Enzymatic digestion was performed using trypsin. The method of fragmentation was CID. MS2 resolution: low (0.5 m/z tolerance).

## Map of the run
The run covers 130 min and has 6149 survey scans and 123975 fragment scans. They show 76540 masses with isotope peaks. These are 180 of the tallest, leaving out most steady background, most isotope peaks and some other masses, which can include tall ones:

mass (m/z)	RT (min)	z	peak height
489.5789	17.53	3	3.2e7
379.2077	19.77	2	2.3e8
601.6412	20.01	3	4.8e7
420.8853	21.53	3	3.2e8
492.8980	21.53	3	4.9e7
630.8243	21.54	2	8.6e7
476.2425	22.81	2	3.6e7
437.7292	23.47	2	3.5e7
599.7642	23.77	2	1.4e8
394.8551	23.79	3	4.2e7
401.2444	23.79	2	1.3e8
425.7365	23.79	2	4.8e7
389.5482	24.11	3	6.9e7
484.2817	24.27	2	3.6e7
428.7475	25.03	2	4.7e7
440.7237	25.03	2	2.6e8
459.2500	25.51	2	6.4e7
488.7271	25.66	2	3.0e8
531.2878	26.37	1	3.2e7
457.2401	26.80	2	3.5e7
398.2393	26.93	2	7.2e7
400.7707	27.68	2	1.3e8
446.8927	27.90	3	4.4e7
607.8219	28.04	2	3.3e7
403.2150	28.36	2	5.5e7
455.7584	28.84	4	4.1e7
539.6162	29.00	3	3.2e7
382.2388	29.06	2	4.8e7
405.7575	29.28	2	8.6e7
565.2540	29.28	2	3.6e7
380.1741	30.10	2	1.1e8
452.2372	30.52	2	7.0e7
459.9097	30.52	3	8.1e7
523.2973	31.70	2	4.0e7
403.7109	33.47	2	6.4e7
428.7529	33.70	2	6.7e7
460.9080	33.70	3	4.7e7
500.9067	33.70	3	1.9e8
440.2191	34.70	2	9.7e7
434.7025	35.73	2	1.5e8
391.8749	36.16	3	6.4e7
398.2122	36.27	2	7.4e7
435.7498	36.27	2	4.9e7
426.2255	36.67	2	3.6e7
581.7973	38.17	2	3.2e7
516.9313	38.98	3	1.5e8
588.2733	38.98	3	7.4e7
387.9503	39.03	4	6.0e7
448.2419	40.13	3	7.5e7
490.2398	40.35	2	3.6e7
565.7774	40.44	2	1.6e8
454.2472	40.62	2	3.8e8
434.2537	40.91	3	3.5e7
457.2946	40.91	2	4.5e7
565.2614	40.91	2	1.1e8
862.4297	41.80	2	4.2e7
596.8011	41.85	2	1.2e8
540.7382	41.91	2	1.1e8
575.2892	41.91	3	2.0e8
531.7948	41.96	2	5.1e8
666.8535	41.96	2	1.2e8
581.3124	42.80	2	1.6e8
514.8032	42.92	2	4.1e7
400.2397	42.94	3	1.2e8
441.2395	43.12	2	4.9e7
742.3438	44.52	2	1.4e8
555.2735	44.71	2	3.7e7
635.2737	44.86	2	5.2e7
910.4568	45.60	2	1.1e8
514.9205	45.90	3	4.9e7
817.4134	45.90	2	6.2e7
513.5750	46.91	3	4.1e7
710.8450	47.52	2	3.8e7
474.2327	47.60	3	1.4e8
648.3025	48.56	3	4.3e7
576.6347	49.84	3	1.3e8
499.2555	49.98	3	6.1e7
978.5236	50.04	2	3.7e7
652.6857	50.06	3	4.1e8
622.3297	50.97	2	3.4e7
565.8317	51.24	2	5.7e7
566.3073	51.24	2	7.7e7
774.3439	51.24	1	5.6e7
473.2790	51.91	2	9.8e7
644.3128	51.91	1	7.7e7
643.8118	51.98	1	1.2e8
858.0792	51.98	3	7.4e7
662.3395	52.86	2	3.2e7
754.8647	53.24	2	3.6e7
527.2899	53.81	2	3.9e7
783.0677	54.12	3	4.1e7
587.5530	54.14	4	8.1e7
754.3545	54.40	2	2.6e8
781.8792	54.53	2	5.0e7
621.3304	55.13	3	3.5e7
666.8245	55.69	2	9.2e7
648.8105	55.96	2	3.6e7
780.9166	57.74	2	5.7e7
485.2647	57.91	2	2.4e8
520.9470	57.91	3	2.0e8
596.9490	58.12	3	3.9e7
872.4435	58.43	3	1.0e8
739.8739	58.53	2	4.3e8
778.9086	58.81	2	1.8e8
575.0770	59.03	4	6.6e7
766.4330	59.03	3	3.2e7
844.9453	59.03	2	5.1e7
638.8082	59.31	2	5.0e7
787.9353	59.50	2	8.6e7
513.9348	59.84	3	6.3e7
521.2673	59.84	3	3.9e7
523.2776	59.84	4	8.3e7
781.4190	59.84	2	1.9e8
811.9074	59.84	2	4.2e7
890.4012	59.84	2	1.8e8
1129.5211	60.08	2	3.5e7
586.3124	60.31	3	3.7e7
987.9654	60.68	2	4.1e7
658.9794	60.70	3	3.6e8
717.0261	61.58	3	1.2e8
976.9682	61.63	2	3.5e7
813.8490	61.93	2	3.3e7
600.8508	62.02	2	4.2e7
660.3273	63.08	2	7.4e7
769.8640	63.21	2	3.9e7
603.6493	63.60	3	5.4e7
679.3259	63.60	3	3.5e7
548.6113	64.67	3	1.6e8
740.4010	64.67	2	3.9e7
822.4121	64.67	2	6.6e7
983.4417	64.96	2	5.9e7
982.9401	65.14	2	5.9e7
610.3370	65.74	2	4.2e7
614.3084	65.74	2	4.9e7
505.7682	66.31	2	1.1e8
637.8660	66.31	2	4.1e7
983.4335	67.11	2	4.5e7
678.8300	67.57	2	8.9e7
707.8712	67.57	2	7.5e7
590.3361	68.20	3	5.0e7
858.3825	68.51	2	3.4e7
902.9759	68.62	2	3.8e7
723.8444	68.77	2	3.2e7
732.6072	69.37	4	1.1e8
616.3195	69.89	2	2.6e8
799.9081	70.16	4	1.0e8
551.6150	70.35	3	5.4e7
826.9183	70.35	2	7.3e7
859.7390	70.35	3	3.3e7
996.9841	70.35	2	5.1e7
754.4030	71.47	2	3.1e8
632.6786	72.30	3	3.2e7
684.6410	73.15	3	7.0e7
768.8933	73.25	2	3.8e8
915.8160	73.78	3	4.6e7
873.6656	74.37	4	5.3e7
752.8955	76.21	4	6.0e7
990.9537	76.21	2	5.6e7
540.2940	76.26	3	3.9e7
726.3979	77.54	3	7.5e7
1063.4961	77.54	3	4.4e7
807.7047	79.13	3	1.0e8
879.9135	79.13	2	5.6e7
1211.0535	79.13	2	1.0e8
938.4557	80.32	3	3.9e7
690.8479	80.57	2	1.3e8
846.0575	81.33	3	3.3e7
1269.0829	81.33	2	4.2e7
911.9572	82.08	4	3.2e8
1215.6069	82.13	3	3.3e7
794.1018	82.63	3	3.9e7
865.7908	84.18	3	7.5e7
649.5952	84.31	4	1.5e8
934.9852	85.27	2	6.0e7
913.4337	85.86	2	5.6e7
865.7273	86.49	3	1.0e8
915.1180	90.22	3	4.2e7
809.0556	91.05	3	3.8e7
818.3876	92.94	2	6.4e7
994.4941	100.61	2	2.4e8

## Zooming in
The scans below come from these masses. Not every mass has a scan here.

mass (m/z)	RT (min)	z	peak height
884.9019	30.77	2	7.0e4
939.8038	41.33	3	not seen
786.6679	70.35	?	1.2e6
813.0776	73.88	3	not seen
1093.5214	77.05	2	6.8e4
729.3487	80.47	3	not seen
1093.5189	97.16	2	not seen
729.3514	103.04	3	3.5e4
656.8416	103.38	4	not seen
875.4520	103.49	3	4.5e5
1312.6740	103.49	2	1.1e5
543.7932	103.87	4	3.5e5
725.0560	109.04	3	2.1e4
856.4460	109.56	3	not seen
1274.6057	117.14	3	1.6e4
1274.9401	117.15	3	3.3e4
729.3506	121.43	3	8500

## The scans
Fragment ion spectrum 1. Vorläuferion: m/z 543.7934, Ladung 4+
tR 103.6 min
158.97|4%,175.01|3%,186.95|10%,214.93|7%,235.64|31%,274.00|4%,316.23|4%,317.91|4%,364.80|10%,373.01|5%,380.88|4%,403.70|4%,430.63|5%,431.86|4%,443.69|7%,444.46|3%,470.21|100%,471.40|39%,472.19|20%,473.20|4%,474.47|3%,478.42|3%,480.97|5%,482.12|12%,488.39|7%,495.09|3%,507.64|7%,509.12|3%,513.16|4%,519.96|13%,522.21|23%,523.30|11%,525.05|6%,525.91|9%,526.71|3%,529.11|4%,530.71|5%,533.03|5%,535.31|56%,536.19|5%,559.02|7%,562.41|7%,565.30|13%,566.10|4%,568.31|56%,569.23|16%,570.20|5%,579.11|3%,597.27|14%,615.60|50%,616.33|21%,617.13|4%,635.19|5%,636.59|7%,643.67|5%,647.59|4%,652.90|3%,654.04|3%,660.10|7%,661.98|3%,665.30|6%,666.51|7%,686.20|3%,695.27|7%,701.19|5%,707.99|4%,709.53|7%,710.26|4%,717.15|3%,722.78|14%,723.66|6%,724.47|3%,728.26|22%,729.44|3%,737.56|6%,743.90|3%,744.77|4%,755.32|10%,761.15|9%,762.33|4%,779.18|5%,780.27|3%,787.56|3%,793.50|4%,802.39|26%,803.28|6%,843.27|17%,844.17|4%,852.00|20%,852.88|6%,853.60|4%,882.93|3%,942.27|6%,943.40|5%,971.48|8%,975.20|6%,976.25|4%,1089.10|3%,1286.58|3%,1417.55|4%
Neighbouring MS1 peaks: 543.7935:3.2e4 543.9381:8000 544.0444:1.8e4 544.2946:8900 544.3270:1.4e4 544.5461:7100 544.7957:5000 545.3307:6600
Match: TLWTILDVTDQMWVPVVR (near certain, 99%)
Identified fragments: 158.97 immonium W, 175.01 y1, 186.95 a2 or y3(2+), 214.93 b2, 235.64 y4(2+), 274.00 y2, 364.80 b6(2+), 470.21 y4, 471.40 y4 isotope, 522.21 b9(2+), 565.30 y9(2+), 569.23 y5, 570.20 y5 isotope, 597.27 b5-H2O, 615.60 y10(2+), 643.67 b11(2+), 665.30 y11(2+), 710.26 b6-H2O, 722.78 y12(2+), 728.26 b6, 729.44 b6 isotope, 755.32 y6, 802.39 b13(2+), 843.27 b7, 844.17 b7 isotope, 852.00 b14(2+), 1286.58 b11, 1417.55 b12

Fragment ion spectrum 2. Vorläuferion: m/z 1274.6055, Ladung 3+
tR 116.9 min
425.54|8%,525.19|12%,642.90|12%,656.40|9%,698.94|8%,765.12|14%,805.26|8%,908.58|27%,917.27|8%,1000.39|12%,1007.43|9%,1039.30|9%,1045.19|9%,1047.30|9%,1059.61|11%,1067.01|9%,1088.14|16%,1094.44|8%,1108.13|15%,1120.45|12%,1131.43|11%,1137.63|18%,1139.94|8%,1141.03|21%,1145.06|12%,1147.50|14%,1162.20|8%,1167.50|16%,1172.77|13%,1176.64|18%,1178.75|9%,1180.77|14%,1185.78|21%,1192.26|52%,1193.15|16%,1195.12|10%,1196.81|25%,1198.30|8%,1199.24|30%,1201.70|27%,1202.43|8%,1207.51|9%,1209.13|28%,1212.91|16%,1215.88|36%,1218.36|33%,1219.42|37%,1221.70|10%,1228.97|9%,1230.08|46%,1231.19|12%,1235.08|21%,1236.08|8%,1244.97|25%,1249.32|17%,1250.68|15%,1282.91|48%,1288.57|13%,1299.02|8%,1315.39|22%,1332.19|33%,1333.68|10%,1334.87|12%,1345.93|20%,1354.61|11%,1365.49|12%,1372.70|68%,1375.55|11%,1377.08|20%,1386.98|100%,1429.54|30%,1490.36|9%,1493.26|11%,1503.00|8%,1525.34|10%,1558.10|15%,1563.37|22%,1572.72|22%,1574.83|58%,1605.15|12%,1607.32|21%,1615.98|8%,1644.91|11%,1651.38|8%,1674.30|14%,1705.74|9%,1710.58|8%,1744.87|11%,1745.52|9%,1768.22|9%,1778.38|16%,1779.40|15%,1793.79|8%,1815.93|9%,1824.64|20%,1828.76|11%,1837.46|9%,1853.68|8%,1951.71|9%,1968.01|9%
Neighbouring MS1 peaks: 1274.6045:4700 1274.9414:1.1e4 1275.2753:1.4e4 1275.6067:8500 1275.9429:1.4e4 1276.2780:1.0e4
Match: SLSVSSLPGLEDWEDEFDPENAVLFEVAWEVANK (very likely, 90%)
Identified fragments: 656.40 b7-H2O, 908.58 y16(2+), 1108.13 b20-H2O(2+), 1167.50 b12-H2O, 1185.78 b12, 1192.26 y10, 1193.15 y10 isotope, 1288.57 y11-NH3, 1377.08 y23(2+), 1503.00 b27(2+), 1572.72 y14-NH3, 1574.83 y27(2+), 1615.98 b15, 1744.87 b16, 1768.22 y31(2+), 1815.93 y16

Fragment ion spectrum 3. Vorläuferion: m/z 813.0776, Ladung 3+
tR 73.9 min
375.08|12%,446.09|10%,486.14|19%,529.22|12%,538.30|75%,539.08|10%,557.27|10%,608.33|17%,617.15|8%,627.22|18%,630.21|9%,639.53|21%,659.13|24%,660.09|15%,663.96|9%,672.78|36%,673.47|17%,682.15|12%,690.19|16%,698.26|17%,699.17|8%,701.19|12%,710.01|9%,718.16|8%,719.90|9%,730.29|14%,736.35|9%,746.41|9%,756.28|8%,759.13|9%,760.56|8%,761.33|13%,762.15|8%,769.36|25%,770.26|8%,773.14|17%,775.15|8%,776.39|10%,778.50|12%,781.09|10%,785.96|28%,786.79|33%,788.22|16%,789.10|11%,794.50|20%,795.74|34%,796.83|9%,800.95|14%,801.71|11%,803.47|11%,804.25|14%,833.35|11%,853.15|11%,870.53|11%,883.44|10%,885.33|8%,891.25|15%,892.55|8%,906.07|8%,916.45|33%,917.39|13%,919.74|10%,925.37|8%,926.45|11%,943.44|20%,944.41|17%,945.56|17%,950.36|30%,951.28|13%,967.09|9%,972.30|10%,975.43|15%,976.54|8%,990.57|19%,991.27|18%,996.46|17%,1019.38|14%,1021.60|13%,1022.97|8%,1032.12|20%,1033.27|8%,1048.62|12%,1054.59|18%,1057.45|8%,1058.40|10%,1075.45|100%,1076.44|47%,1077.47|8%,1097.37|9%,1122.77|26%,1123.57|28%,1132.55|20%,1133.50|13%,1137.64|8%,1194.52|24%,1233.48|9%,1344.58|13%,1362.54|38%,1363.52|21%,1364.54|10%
Match: VASGQALAAFCLTEPSSGSDVASIR (very likely, 90%)
Identified fragments: 375.08 y3, 538.30 y11(2+), 627.22 b7, 672.78 b14-H2O(2+), 698.26 b8, 699.17 b8 isotope, 710.01 y14(2+), 730.29 b15(2+) or y7-NH3, 761.33 y15(2+), 769.36 b9, 770.26 b9 isotope, 870.53 y17(2+), 906.07 y18(2+), 916.45 b10, 917.39 b10 isotope, 996.46 b21(2+), 1019.38 b11, 1032.12 b22(2+), 1057.45 y11-H2O, 1058.40 y11-NH3, 1075.45 y11, 1076.44 y11 isotope, 1132.55 b12, 1133.50 b12 isotope, 1233.48 b13, 1344.58 b14-H2O, 1362.54 b14, 1363.52 b14 isotope

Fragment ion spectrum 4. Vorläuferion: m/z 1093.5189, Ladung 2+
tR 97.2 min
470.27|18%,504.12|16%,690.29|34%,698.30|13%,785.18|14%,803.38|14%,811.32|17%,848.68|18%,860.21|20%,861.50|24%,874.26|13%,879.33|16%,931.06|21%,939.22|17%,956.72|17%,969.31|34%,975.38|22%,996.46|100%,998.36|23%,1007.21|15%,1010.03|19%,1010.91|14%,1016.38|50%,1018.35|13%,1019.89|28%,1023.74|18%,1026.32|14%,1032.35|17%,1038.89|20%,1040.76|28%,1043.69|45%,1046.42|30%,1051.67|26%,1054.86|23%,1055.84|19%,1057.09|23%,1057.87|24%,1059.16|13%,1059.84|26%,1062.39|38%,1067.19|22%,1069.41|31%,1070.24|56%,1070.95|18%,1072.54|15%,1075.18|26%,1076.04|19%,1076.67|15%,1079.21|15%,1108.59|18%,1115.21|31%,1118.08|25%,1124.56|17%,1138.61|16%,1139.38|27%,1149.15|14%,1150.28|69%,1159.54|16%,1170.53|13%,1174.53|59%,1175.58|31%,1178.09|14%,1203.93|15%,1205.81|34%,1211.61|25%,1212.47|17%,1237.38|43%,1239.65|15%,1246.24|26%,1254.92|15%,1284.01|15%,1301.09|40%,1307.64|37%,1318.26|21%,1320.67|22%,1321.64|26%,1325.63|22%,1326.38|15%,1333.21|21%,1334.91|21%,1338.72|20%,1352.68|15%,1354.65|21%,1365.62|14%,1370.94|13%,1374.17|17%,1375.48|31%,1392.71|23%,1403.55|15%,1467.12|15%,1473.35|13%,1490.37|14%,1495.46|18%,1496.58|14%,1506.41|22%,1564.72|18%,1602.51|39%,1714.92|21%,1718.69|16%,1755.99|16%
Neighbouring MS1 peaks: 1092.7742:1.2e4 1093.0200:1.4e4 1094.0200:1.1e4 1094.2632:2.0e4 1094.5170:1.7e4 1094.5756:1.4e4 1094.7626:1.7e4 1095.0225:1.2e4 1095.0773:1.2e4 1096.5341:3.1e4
Match: NDLQLQVQAEADGLADAEER selected as M+1 (likely, 65%)
Identified fragments: 504.12 y4, 690.29 y6, 803.38 y7, 811.32 b7, 860.21 y8, 975.38 y9, 1046.42 y10, 1139.38 b10, 1307.64 b12-H2O, 1325.63 b12, 1365.62 b13-NH3, 1714.92 y16

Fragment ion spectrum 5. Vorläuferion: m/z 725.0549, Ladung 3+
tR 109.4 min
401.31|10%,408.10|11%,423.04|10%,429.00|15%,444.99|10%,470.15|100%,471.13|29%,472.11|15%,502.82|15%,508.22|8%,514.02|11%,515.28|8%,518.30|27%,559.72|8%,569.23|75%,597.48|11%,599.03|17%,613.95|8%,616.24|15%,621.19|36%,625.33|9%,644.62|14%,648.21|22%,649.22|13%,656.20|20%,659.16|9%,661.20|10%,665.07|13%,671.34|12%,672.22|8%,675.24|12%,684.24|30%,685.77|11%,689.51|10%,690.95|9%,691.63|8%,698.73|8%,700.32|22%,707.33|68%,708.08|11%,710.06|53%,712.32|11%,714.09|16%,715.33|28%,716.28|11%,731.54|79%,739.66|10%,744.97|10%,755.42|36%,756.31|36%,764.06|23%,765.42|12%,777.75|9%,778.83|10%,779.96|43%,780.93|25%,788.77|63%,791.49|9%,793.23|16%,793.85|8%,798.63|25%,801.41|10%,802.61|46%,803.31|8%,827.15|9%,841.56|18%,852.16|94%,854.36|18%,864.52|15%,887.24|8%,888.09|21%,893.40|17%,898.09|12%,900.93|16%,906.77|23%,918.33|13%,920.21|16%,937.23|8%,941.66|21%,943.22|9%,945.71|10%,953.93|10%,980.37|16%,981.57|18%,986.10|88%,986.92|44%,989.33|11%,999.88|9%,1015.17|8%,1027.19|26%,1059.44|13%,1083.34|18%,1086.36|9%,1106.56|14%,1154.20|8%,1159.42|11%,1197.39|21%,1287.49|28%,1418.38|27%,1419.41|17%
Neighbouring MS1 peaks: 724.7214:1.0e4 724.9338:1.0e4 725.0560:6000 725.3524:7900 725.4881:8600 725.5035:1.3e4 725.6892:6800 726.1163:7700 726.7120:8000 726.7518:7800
Relative to scan 1, the neutral mass is about 1.00 Da heavier. Recurring here: that scan's b13(2+), b14(2+), y4, y5 and y6.
Match: TLWTILDVTDQ[Deamidated]MWVPVVR (likely, 70%)
Identified fragments: 470.15 y4, 471.13 y4 isotope, 508.22 y8(2+), 569.23 y5, 616.24 y10(2+), 700.32 a6, 710.06 b12(2+), 755.42 y6, 779.96 y13(2+), 802.61 b13(2+), 852.16 b14(2+), 900.93 b15(2+), 980.37 y16(2+), 999.88 b17(2+), 1287.49 b11

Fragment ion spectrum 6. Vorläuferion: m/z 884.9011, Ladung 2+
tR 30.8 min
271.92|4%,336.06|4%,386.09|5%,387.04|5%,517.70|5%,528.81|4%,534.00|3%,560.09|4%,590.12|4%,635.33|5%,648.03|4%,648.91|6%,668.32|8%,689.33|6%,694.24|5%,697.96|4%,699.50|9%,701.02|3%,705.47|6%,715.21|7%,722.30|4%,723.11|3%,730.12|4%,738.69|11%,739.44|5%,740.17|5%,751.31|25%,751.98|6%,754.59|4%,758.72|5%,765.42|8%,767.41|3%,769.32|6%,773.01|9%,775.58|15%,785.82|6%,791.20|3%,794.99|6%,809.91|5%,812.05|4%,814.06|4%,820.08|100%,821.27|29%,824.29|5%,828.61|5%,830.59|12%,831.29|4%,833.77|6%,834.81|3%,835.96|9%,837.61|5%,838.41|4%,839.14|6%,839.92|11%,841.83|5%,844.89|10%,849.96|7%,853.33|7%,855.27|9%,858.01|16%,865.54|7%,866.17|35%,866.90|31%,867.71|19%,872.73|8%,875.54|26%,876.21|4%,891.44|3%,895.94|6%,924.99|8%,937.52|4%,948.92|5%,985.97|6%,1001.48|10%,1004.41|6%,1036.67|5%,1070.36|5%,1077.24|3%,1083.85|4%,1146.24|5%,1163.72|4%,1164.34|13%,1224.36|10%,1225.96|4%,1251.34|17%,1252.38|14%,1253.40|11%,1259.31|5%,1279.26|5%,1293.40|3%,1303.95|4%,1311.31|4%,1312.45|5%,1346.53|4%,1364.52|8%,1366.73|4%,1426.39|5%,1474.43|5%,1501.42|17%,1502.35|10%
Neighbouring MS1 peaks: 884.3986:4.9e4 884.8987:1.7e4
Match: EHHLSEVQNMASEEK selected as M+1 (very likely, 90%)
Identified fragments: 386.09 b3-H2O, 694.24 y6, 715.21 b6-H2O, 751.31 y13(2+), 791.20 y7-NH3, 820.08 y14(2+), 875.54 precursor-H2O(2+), 1164.34 y10, 1251.34 y11, 1252.38 y11 isotope, 1259.31 b11-NH3, 1364.52 y12, 1474.43 b13-H2O, 1501.42 y13, 1502.35 y13 isotope

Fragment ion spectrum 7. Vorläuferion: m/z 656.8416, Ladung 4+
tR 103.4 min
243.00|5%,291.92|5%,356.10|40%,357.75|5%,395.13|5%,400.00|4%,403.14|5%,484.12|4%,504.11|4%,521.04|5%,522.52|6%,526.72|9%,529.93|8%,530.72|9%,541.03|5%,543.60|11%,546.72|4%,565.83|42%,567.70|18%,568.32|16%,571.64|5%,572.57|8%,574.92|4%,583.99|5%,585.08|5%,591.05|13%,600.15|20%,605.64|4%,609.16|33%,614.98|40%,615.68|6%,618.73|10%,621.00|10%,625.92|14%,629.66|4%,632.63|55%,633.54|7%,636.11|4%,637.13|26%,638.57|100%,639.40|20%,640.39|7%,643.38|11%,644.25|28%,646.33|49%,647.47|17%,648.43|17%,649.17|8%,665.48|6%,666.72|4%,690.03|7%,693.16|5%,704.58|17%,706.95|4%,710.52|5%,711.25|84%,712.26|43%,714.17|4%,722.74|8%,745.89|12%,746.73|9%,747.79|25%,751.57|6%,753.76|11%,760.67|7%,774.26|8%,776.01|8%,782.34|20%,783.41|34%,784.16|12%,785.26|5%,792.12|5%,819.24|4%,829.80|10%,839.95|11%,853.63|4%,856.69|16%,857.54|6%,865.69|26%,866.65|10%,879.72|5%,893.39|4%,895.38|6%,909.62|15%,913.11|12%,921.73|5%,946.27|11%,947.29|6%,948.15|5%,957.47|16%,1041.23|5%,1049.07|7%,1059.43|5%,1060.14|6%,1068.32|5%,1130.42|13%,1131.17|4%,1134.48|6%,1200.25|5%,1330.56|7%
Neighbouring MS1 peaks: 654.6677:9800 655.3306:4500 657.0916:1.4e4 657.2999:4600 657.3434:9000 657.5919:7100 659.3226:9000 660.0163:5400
Match: FGEGLLEAELASLC[Carbamidomethyl]PAAIAPYYLR (near certain, 99%)
Identified fragments: 356.10 y5(2+), 504.11 b5, 565.83 b11(2+), 609.16 b12(2+), 704.58 y12(2+), 711.25 y5, 712.26 y5 isotope, 745.89 b14(2+), 747.79 y13(2+), 782.34 y6, 783.41 y14(2+), 829.80 b16(2+), 839.95 y15(2+), 856.69 b17-H2O(2+), 865.69 b17(2+), 913.11 b18-H2O(2+), 946.27 b9, 947.29 b9 isotope, 957.47 b19(2+), 1059.43 b10, 1130.42 b11, 1134.48 y10, 1330.56 b13

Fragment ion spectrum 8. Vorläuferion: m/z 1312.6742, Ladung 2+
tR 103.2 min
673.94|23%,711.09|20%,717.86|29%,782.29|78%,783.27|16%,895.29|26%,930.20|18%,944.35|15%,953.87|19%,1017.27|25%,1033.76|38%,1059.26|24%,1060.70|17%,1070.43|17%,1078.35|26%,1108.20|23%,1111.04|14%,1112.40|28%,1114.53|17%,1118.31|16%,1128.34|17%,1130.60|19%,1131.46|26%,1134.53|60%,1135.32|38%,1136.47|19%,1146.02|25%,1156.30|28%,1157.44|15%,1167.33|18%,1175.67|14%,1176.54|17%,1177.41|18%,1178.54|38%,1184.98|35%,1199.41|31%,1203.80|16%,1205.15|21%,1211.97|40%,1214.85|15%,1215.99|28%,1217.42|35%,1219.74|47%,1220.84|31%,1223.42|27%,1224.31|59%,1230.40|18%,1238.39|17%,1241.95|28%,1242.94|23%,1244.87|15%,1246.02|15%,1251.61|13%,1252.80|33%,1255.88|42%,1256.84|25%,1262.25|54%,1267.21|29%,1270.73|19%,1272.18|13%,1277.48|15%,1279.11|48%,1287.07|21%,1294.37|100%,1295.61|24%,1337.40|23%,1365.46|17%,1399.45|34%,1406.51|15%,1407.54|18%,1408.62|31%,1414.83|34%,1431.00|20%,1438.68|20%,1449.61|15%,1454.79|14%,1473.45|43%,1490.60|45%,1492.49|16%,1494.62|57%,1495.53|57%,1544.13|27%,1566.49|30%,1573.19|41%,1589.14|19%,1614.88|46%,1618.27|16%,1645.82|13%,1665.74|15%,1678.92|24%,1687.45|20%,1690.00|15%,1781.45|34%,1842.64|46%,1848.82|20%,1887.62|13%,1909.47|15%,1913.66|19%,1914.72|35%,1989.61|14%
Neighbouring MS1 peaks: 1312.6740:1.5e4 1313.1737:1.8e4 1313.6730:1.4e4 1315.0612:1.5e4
The same neutral mass as scan 7, at another charge and at about the same time. Shared peaks include that scan's b10, y6 and y10.
Match: FGEGLLEAELASLC[Carbamidomethyl]PAAIAPYYLR (very likely, 90%)
Identified fragments: 782.29 y6, 783.27 y6 isotope, 895.29 y7, 1059.26 b10, 1112.40 b11-H2O, 1134.53 y10, 1146.02 y21(2+), 1199.41 b12-H2O, 1217.42 b12, 1277.48 y11-NH3, 1294.37 y11, 1407.54 y12, 1490.60 b14, 1494.62 y13, 1495.53 y13 isotope, 1842.64 b18

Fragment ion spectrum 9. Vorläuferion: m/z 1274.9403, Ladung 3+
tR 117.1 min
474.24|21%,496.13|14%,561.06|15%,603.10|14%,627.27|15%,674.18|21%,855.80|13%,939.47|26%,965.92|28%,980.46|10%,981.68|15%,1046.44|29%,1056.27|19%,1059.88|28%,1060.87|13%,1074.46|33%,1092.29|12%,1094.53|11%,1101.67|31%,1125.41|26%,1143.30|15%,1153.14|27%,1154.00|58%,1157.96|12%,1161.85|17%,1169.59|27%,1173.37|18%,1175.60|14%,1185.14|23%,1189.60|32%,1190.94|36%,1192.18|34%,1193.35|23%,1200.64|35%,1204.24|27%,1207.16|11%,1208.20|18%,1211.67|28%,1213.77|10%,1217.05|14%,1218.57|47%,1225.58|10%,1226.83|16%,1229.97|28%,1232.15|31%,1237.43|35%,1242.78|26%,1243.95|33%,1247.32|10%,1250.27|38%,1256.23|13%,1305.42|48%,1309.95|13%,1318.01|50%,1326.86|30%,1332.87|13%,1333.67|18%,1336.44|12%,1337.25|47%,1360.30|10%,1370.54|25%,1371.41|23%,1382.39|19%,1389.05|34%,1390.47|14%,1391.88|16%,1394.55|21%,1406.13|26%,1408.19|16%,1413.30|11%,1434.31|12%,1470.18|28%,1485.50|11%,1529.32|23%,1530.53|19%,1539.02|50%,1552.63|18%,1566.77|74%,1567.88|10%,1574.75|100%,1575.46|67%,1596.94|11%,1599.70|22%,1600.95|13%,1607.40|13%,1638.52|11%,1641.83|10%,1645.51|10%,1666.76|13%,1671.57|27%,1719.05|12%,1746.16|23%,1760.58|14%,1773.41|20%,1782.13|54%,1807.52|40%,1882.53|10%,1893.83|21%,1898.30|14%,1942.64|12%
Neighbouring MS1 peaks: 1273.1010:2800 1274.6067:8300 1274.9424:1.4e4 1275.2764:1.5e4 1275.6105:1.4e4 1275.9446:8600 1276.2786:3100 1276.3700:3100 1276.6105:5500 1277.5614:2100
Match: SLSVSSLPGLEDWEDEFDPENAVLFEVAWEVANK selected as M+1 (toss-up, 40%)
Identified fragments: 474.24 b5, 674.18 b7, 965.92 y17(2+), 1161.85 y20(2+), 1175.60 y10-NH3, 1200.64 b22-H2O(2+), 1250.27 b23-H2O(2+), 1305.42 y11, 1389.05 b25(2+), 1539.02 b28(2+), 1574.75 y27(2+), 1719.05 y15, 1746.16 b31(2+)

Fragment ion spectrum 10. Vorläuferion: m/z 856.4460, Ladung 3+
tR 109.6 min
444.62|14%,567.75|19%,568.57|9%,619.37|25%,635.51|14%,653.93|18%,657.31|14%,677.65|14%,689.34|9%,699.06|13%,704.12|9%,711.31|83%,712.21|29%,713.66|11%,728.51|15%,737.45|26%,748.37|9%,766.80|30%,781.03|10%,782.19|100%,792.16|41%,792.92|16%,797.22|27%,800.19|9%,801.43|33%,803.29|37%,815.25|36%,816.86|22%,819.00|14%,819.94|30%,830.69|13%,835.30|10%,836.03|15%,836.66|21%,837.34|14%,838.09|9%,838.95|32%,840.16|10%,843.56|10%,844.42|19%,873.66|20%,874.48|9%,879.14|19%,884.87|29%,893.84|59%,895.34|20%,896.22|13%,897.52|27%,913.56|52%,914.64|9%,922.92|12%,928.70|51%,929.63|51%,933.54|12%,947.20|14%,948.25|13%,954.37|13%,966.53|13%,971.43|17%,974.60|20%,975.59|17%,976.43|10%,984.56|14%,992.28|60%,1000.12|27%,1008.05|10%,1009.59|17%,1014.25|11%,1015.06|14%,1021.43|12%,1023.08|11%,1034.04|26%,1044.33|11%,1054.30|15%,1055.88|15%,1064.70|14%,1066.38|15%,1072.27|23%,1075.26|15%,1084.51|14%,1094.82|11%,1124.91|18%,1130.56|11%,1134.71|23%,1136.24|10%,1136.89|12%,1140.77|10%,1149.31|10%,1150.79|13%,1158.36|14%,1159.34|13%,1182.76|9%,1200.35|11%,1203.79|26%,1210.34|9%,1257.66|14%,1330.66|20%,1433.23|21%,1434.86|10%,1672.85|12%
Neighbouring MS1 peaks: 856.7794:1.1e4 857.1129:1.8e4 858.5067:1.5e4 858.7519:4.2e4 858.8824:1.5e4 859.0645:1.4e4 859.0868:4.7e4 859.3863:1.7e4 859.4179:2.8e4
Against scan 8, the neutral mass is about 57.02 Da lighter. Recurring here: scan 8's y6, y7 and y10.
Match: FGEGLLEAELASLCPAAIAPYYLR (very likely, 90%)
Identified fragments: 711.31 y5, 712.21 y5 isotope, 782.19 y6, 801.43 b16(2+), 893.84 b18(2+), 895.34 y7, 896.22 y7 isotope, 928.70 b19(2+), 966.53 y8, 1130.56 b11, 1134.71 y10, 1140.77 b22(2+), 1330.66 b13, 1672.85 b17

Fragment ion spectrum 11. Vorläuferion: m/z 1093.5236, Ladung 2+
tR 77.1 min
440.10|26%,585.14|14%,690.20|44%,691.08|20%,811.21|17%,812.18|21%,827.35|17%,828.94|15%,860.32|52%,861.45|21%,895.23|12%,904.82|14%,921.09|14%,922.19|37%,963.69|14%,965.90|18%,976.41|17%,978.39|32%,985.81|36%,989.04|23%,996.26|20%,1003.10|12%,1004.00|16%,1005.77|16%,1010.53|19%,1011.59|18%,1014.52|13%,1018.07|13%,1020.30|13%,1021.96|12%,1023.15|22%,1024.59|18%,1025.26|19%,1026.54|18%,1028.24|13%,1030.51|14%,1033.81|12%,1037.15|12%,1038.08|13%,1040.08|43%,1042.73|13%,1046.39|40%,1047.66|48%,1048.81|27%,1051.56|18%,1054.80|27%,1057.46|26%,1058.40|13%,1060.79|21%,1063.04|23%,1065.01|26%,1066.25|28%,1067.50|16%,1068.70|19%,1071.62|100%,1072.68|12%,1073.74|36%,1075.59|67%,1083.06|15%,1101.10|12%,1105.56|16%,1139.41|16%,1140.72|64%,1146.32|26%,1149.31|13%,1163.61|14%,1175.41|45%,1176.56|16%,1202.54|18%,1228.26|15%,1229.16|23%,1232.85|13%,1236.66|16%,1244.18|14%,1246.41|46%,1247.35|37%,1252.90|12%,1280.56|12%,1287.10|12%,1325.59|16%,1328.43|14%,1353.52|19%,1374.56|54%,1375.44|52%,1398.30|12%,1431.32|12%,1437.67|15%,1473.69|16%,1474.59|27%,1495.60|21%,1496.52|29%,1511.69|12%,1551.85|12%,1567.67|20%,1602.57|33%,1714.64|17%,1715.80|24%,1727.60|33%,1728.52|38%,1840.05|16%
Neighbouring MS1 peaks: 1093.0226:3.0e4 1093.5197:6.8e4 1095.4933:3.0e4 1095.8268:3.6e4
Match: NDLQLQVQAEADGLADAEER selected as M+1 (very likely, 90%)
Identified fragments: 690.20 y6, 691.08 y6 isotope, 811.21 b7, 860.32 y8, 861.45 y8 isotope, 922.19 y17(2+), 978.39 y18(2+), 1010.53 b9, 1046.39 y10, 1139.41 b10, 1175.41 y11, 1176.56 y11 isotope, 1246.41 y12, 1247.35 y12 isotope, 1325.59 b12, 1374.56 y13, 1375.44 y13 isotope, 1473.69 y14, 1495.60 b14, 1714.64 y16

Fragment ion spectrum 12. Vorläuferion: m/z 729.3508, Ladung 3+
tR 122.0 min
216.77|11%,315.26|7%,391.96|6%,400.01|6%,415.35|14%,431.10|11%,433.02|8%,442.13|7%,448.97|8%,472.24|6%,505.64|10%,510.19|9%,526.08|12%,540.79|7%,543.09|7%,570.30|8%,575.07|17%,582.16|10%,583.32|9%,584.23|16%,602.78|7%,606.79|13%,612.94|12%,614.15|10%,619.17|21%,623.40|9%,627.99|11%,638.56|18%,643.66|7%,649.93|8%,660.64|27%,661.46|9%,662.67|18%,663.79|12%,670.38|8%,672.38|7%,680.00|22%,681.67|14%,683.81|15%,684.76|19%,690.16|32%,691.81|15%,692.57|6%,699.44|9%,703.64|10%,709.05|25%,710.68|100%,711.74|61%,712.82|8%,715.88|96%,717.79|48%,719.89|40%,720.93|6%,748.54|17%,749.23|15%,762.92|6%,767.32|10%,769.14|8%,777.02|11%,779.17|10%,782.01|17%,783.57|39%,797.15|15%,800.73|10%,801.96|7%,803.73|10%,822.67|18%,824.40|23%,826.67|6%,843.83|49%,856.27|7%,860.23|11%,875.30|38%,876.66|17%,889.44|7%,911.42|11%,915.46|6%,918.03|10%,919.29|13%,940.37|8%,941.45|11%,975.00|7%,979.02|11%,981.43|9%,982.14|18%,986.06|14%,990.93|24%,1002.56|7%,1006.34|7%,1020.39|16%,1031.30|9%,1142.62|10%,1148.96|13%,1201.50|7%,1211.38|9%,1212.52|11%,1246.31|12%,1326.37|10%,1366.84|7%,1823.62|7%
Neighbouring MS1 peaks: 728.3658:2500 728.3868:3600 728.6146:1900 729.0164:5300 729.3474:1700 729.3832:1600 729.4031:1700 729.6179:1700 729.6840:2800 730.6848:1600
Match: NDLQLQVQAEADGLADAEER selected as M+1 (toss-up, 55%)
Identified fragments: 315.26 a3, 433.02 y3, 570.30 b10(2+), 584.23 b5, 619.17 y5, 672.38 y6-H2O, 690.16 y6, 691.81 b13(2+), 748.54 b14(2+), 783.57 b15(2+), 860.23 y8, 911.42 a8, 941.45 b18(2+), 1246.31 y12

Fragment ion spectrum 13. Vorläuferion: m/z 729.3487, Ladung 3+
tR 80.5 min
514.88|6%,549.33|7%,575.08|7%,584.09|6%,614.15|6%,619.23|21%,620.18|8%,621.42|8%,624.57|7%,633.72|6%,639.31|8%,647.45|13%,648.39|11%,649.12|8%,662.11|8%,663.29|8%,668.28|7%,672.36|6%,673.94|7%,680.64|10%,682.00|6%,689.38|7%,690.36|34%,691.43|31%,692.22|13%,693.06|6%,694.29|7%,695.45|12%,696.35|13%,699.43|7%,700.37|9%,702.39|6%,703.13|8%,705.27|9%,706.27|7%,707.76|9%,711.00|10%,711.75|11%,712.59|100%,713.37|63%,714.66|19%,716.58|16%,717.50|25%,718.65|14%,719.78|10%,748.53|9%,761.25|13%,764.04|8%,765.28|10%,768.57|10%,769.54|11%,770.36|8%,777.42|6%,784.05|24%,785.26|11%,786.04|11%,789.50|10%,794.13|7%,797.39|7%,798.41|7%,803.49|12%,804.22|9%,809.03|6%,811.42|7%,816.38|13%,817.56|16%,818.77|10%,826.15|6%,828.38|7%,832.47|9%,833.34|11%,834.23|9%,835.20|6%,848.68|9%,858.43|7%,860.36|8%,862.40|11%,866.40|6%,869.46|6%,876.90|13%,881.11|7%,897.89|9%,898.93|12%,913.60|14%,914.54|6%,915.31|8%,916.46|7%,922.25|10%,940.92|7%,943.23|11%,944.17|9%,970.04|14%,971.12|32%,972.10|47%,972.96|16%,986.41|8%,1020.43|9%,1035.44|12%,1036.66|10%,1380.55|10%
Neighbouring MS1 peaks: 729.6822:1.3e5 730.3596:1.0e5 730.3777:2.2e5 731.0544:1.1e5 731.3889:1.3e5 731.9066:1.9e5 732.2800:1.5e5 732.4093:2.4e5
Match: NDLQLQVQAEADGLADAEER selected as M+1 (very likely, 85%)
Identified fragments: 619.23 y5, 620.18 y5 isotope, 672.36 y6-H2O, 690.36 y6, 695.45 b6-NH3, 712.59 b6, 748.53 b14(2+), 784.05 b15(2+), 803.49 y7, 811.42 b7, 860.36 y8, 876.90 b17(2+), 922.25 y17(2+)

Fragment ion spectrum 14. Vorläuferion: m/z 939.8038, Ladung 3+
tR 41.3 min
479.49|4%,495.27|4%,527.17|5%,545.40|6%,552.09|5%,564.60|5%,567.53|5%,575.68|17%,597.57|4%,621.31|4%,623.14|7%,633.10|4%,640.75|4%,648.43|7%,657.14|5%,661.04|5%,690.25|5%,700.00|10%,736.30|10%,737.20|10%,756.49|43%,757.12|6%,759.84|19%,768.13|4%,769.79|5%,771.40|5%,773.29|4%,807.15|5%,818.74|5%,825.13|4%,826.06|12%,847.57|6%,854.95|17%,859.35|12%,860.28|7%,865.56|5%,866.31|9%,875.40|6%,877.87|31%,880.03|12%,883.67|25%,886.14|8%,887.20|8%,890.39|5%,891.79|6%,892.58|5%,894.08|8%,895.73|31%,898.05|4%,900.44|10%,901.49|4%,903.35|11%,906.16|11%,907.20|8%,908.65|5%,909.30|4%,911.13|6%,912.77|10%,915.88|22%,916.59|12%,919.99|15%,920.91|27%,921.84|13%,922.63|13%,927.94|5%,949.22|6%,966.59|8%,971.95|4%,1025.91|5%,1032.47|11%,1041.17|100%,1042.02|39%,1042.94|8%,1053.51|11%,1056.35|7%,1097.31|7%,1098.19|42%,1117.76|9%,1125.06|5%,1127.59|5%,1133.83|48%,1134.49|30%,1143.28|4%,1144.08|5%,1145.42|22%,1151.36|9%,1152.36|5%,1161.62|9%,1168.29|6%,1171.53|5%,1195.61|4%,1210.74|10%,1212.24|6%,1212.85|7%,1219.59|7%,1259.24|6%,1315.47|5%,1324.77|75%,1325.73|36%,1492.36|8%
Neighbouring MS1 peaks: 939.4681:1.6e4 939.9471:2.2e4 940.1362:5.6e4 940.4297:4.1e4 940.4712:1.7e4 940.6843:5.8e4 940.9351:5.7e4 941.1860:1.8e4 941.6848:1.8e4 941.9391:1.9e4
Match: APPQTQLPSGASSGTGSASATHGGAPLPGTR selected as M+1 (long shot, 30%)
Identified fragments: 495.27 b5, 623.14 b6, 690.25 y15(2+), 736.30 b7, 877.87 b20(2+), 883.67 y29(3+), 903.35 b9-NH3, 915.88 y30(3+), 920.91 y21(2+), 1041.17 y24(2+), 1053.51 b24(2+), 1134.49 y12, 1161.62 y26(2+), 1212.24 y27(2+), 1324.77 y29(2+)

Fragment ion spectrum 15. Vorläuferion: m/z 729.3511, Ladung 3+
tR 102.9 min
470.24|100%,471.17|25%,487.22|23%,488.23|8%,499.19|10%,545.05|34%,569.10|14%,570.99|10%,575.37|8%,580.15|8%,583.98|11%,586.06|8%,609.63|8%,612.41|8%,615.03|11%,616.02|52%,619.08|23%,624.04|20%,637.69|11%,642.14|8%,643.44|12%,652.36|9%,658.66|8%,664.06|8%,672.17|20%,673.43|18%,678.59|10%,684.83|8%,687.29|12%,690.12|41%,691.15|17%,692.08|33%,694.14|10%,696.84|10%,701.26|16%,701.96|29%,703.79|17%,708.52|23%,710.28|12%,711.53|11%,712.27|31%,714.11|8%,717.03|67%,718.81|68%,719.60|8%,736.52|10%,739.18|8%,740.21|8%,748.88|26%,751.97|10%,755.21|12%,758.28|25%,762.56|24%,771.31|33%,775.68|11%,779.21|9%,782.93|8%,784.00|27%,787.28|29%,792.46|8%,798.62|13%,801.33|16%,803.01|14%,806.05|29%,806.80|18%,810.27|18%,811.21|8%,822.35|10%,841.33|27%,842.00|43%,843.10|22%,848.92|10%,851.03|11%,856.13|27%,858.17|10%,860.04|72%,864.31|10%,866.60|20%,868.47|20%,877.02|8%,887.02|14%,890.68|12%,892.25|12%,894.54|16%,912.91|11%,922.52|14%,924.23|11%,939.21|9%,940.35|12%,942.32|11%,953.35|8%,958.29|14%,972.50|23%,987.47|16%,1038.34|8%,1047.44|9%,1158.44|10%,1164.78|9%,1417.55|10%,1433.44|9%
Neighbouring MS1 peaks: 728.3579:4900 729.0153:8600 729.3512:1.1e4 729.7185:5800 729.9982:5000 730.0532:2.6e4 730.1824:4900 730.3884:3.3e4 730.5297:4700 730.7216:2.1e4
Match: NDLQLQVQAEADGLADAEER selected as M+1 (very likely, 90%)
Identified fragments: 470.24 b8(2+), 619.08 y5, 672.17 y6-H2O, 690.12 y6, 691.15 y6 isotope, 692.08 b13(2+), 712.27 b6, 739.18 b14-H2O(2+), 784.00 b15(2+), 801.33 y15(2+), 841.33 b16(2+), 860.04 y8, 877.02 b17(2+), 939.21 b8

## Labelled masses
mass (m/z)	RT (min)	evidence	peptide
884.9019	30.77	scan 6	EHHLSEVQNMASEEK selected as M+1
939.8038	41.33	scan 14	APPQTQLPSGASSGTGSASATHGGAPLPGTR selected as M+1 (only a guess)
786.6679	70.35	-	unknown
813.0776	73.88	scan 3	VASGQALAAFCLTEPSSGSDVASIR
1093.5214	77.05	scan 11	NDLQLQVQAEADGLADAEER selected as M+1
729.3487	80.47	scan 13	NDLQLQVQAEADGLADAEER selected as M+1
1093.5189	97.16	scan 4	NDLQLQVQAEADGLADAEER selected as M+1 (uncertain)
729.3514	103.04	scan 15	NDLQLQVQAEADGLADAEER selected as M+1
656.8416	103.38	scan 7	FGEGLLEAELASLC[Carbamidomethyl]PAAIAPYYLR
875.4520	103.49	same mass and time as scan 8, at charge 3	FGEGLLEAELASLC[Carbamidomethyl]PAAIAPYYLR
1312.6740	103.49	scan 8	FGEGLLEAELASLC[Carbamidomethyl]PAAIAPYYLR
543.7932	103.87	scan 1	TLWTILDVTDQMWVPVVR
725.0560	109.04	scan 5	TLWTILDVTDQ[Deamidated]MWVPVVR (uncertain)
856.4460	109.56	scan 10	FGEGLLEAELASLCPAAIAPYYLR
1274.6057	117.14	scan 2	SLSVSSLPGLEDWEDEFDPENAVLFEVAWEVANK
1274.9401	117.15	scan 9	SLSVSSLPGLEDWEDEFDPENAVLFEVAWEVANK selected as M+1 (only a guess)
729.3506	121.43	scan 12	NDLQLQVQAEADGLADAEER selected as M+1 (uncertain)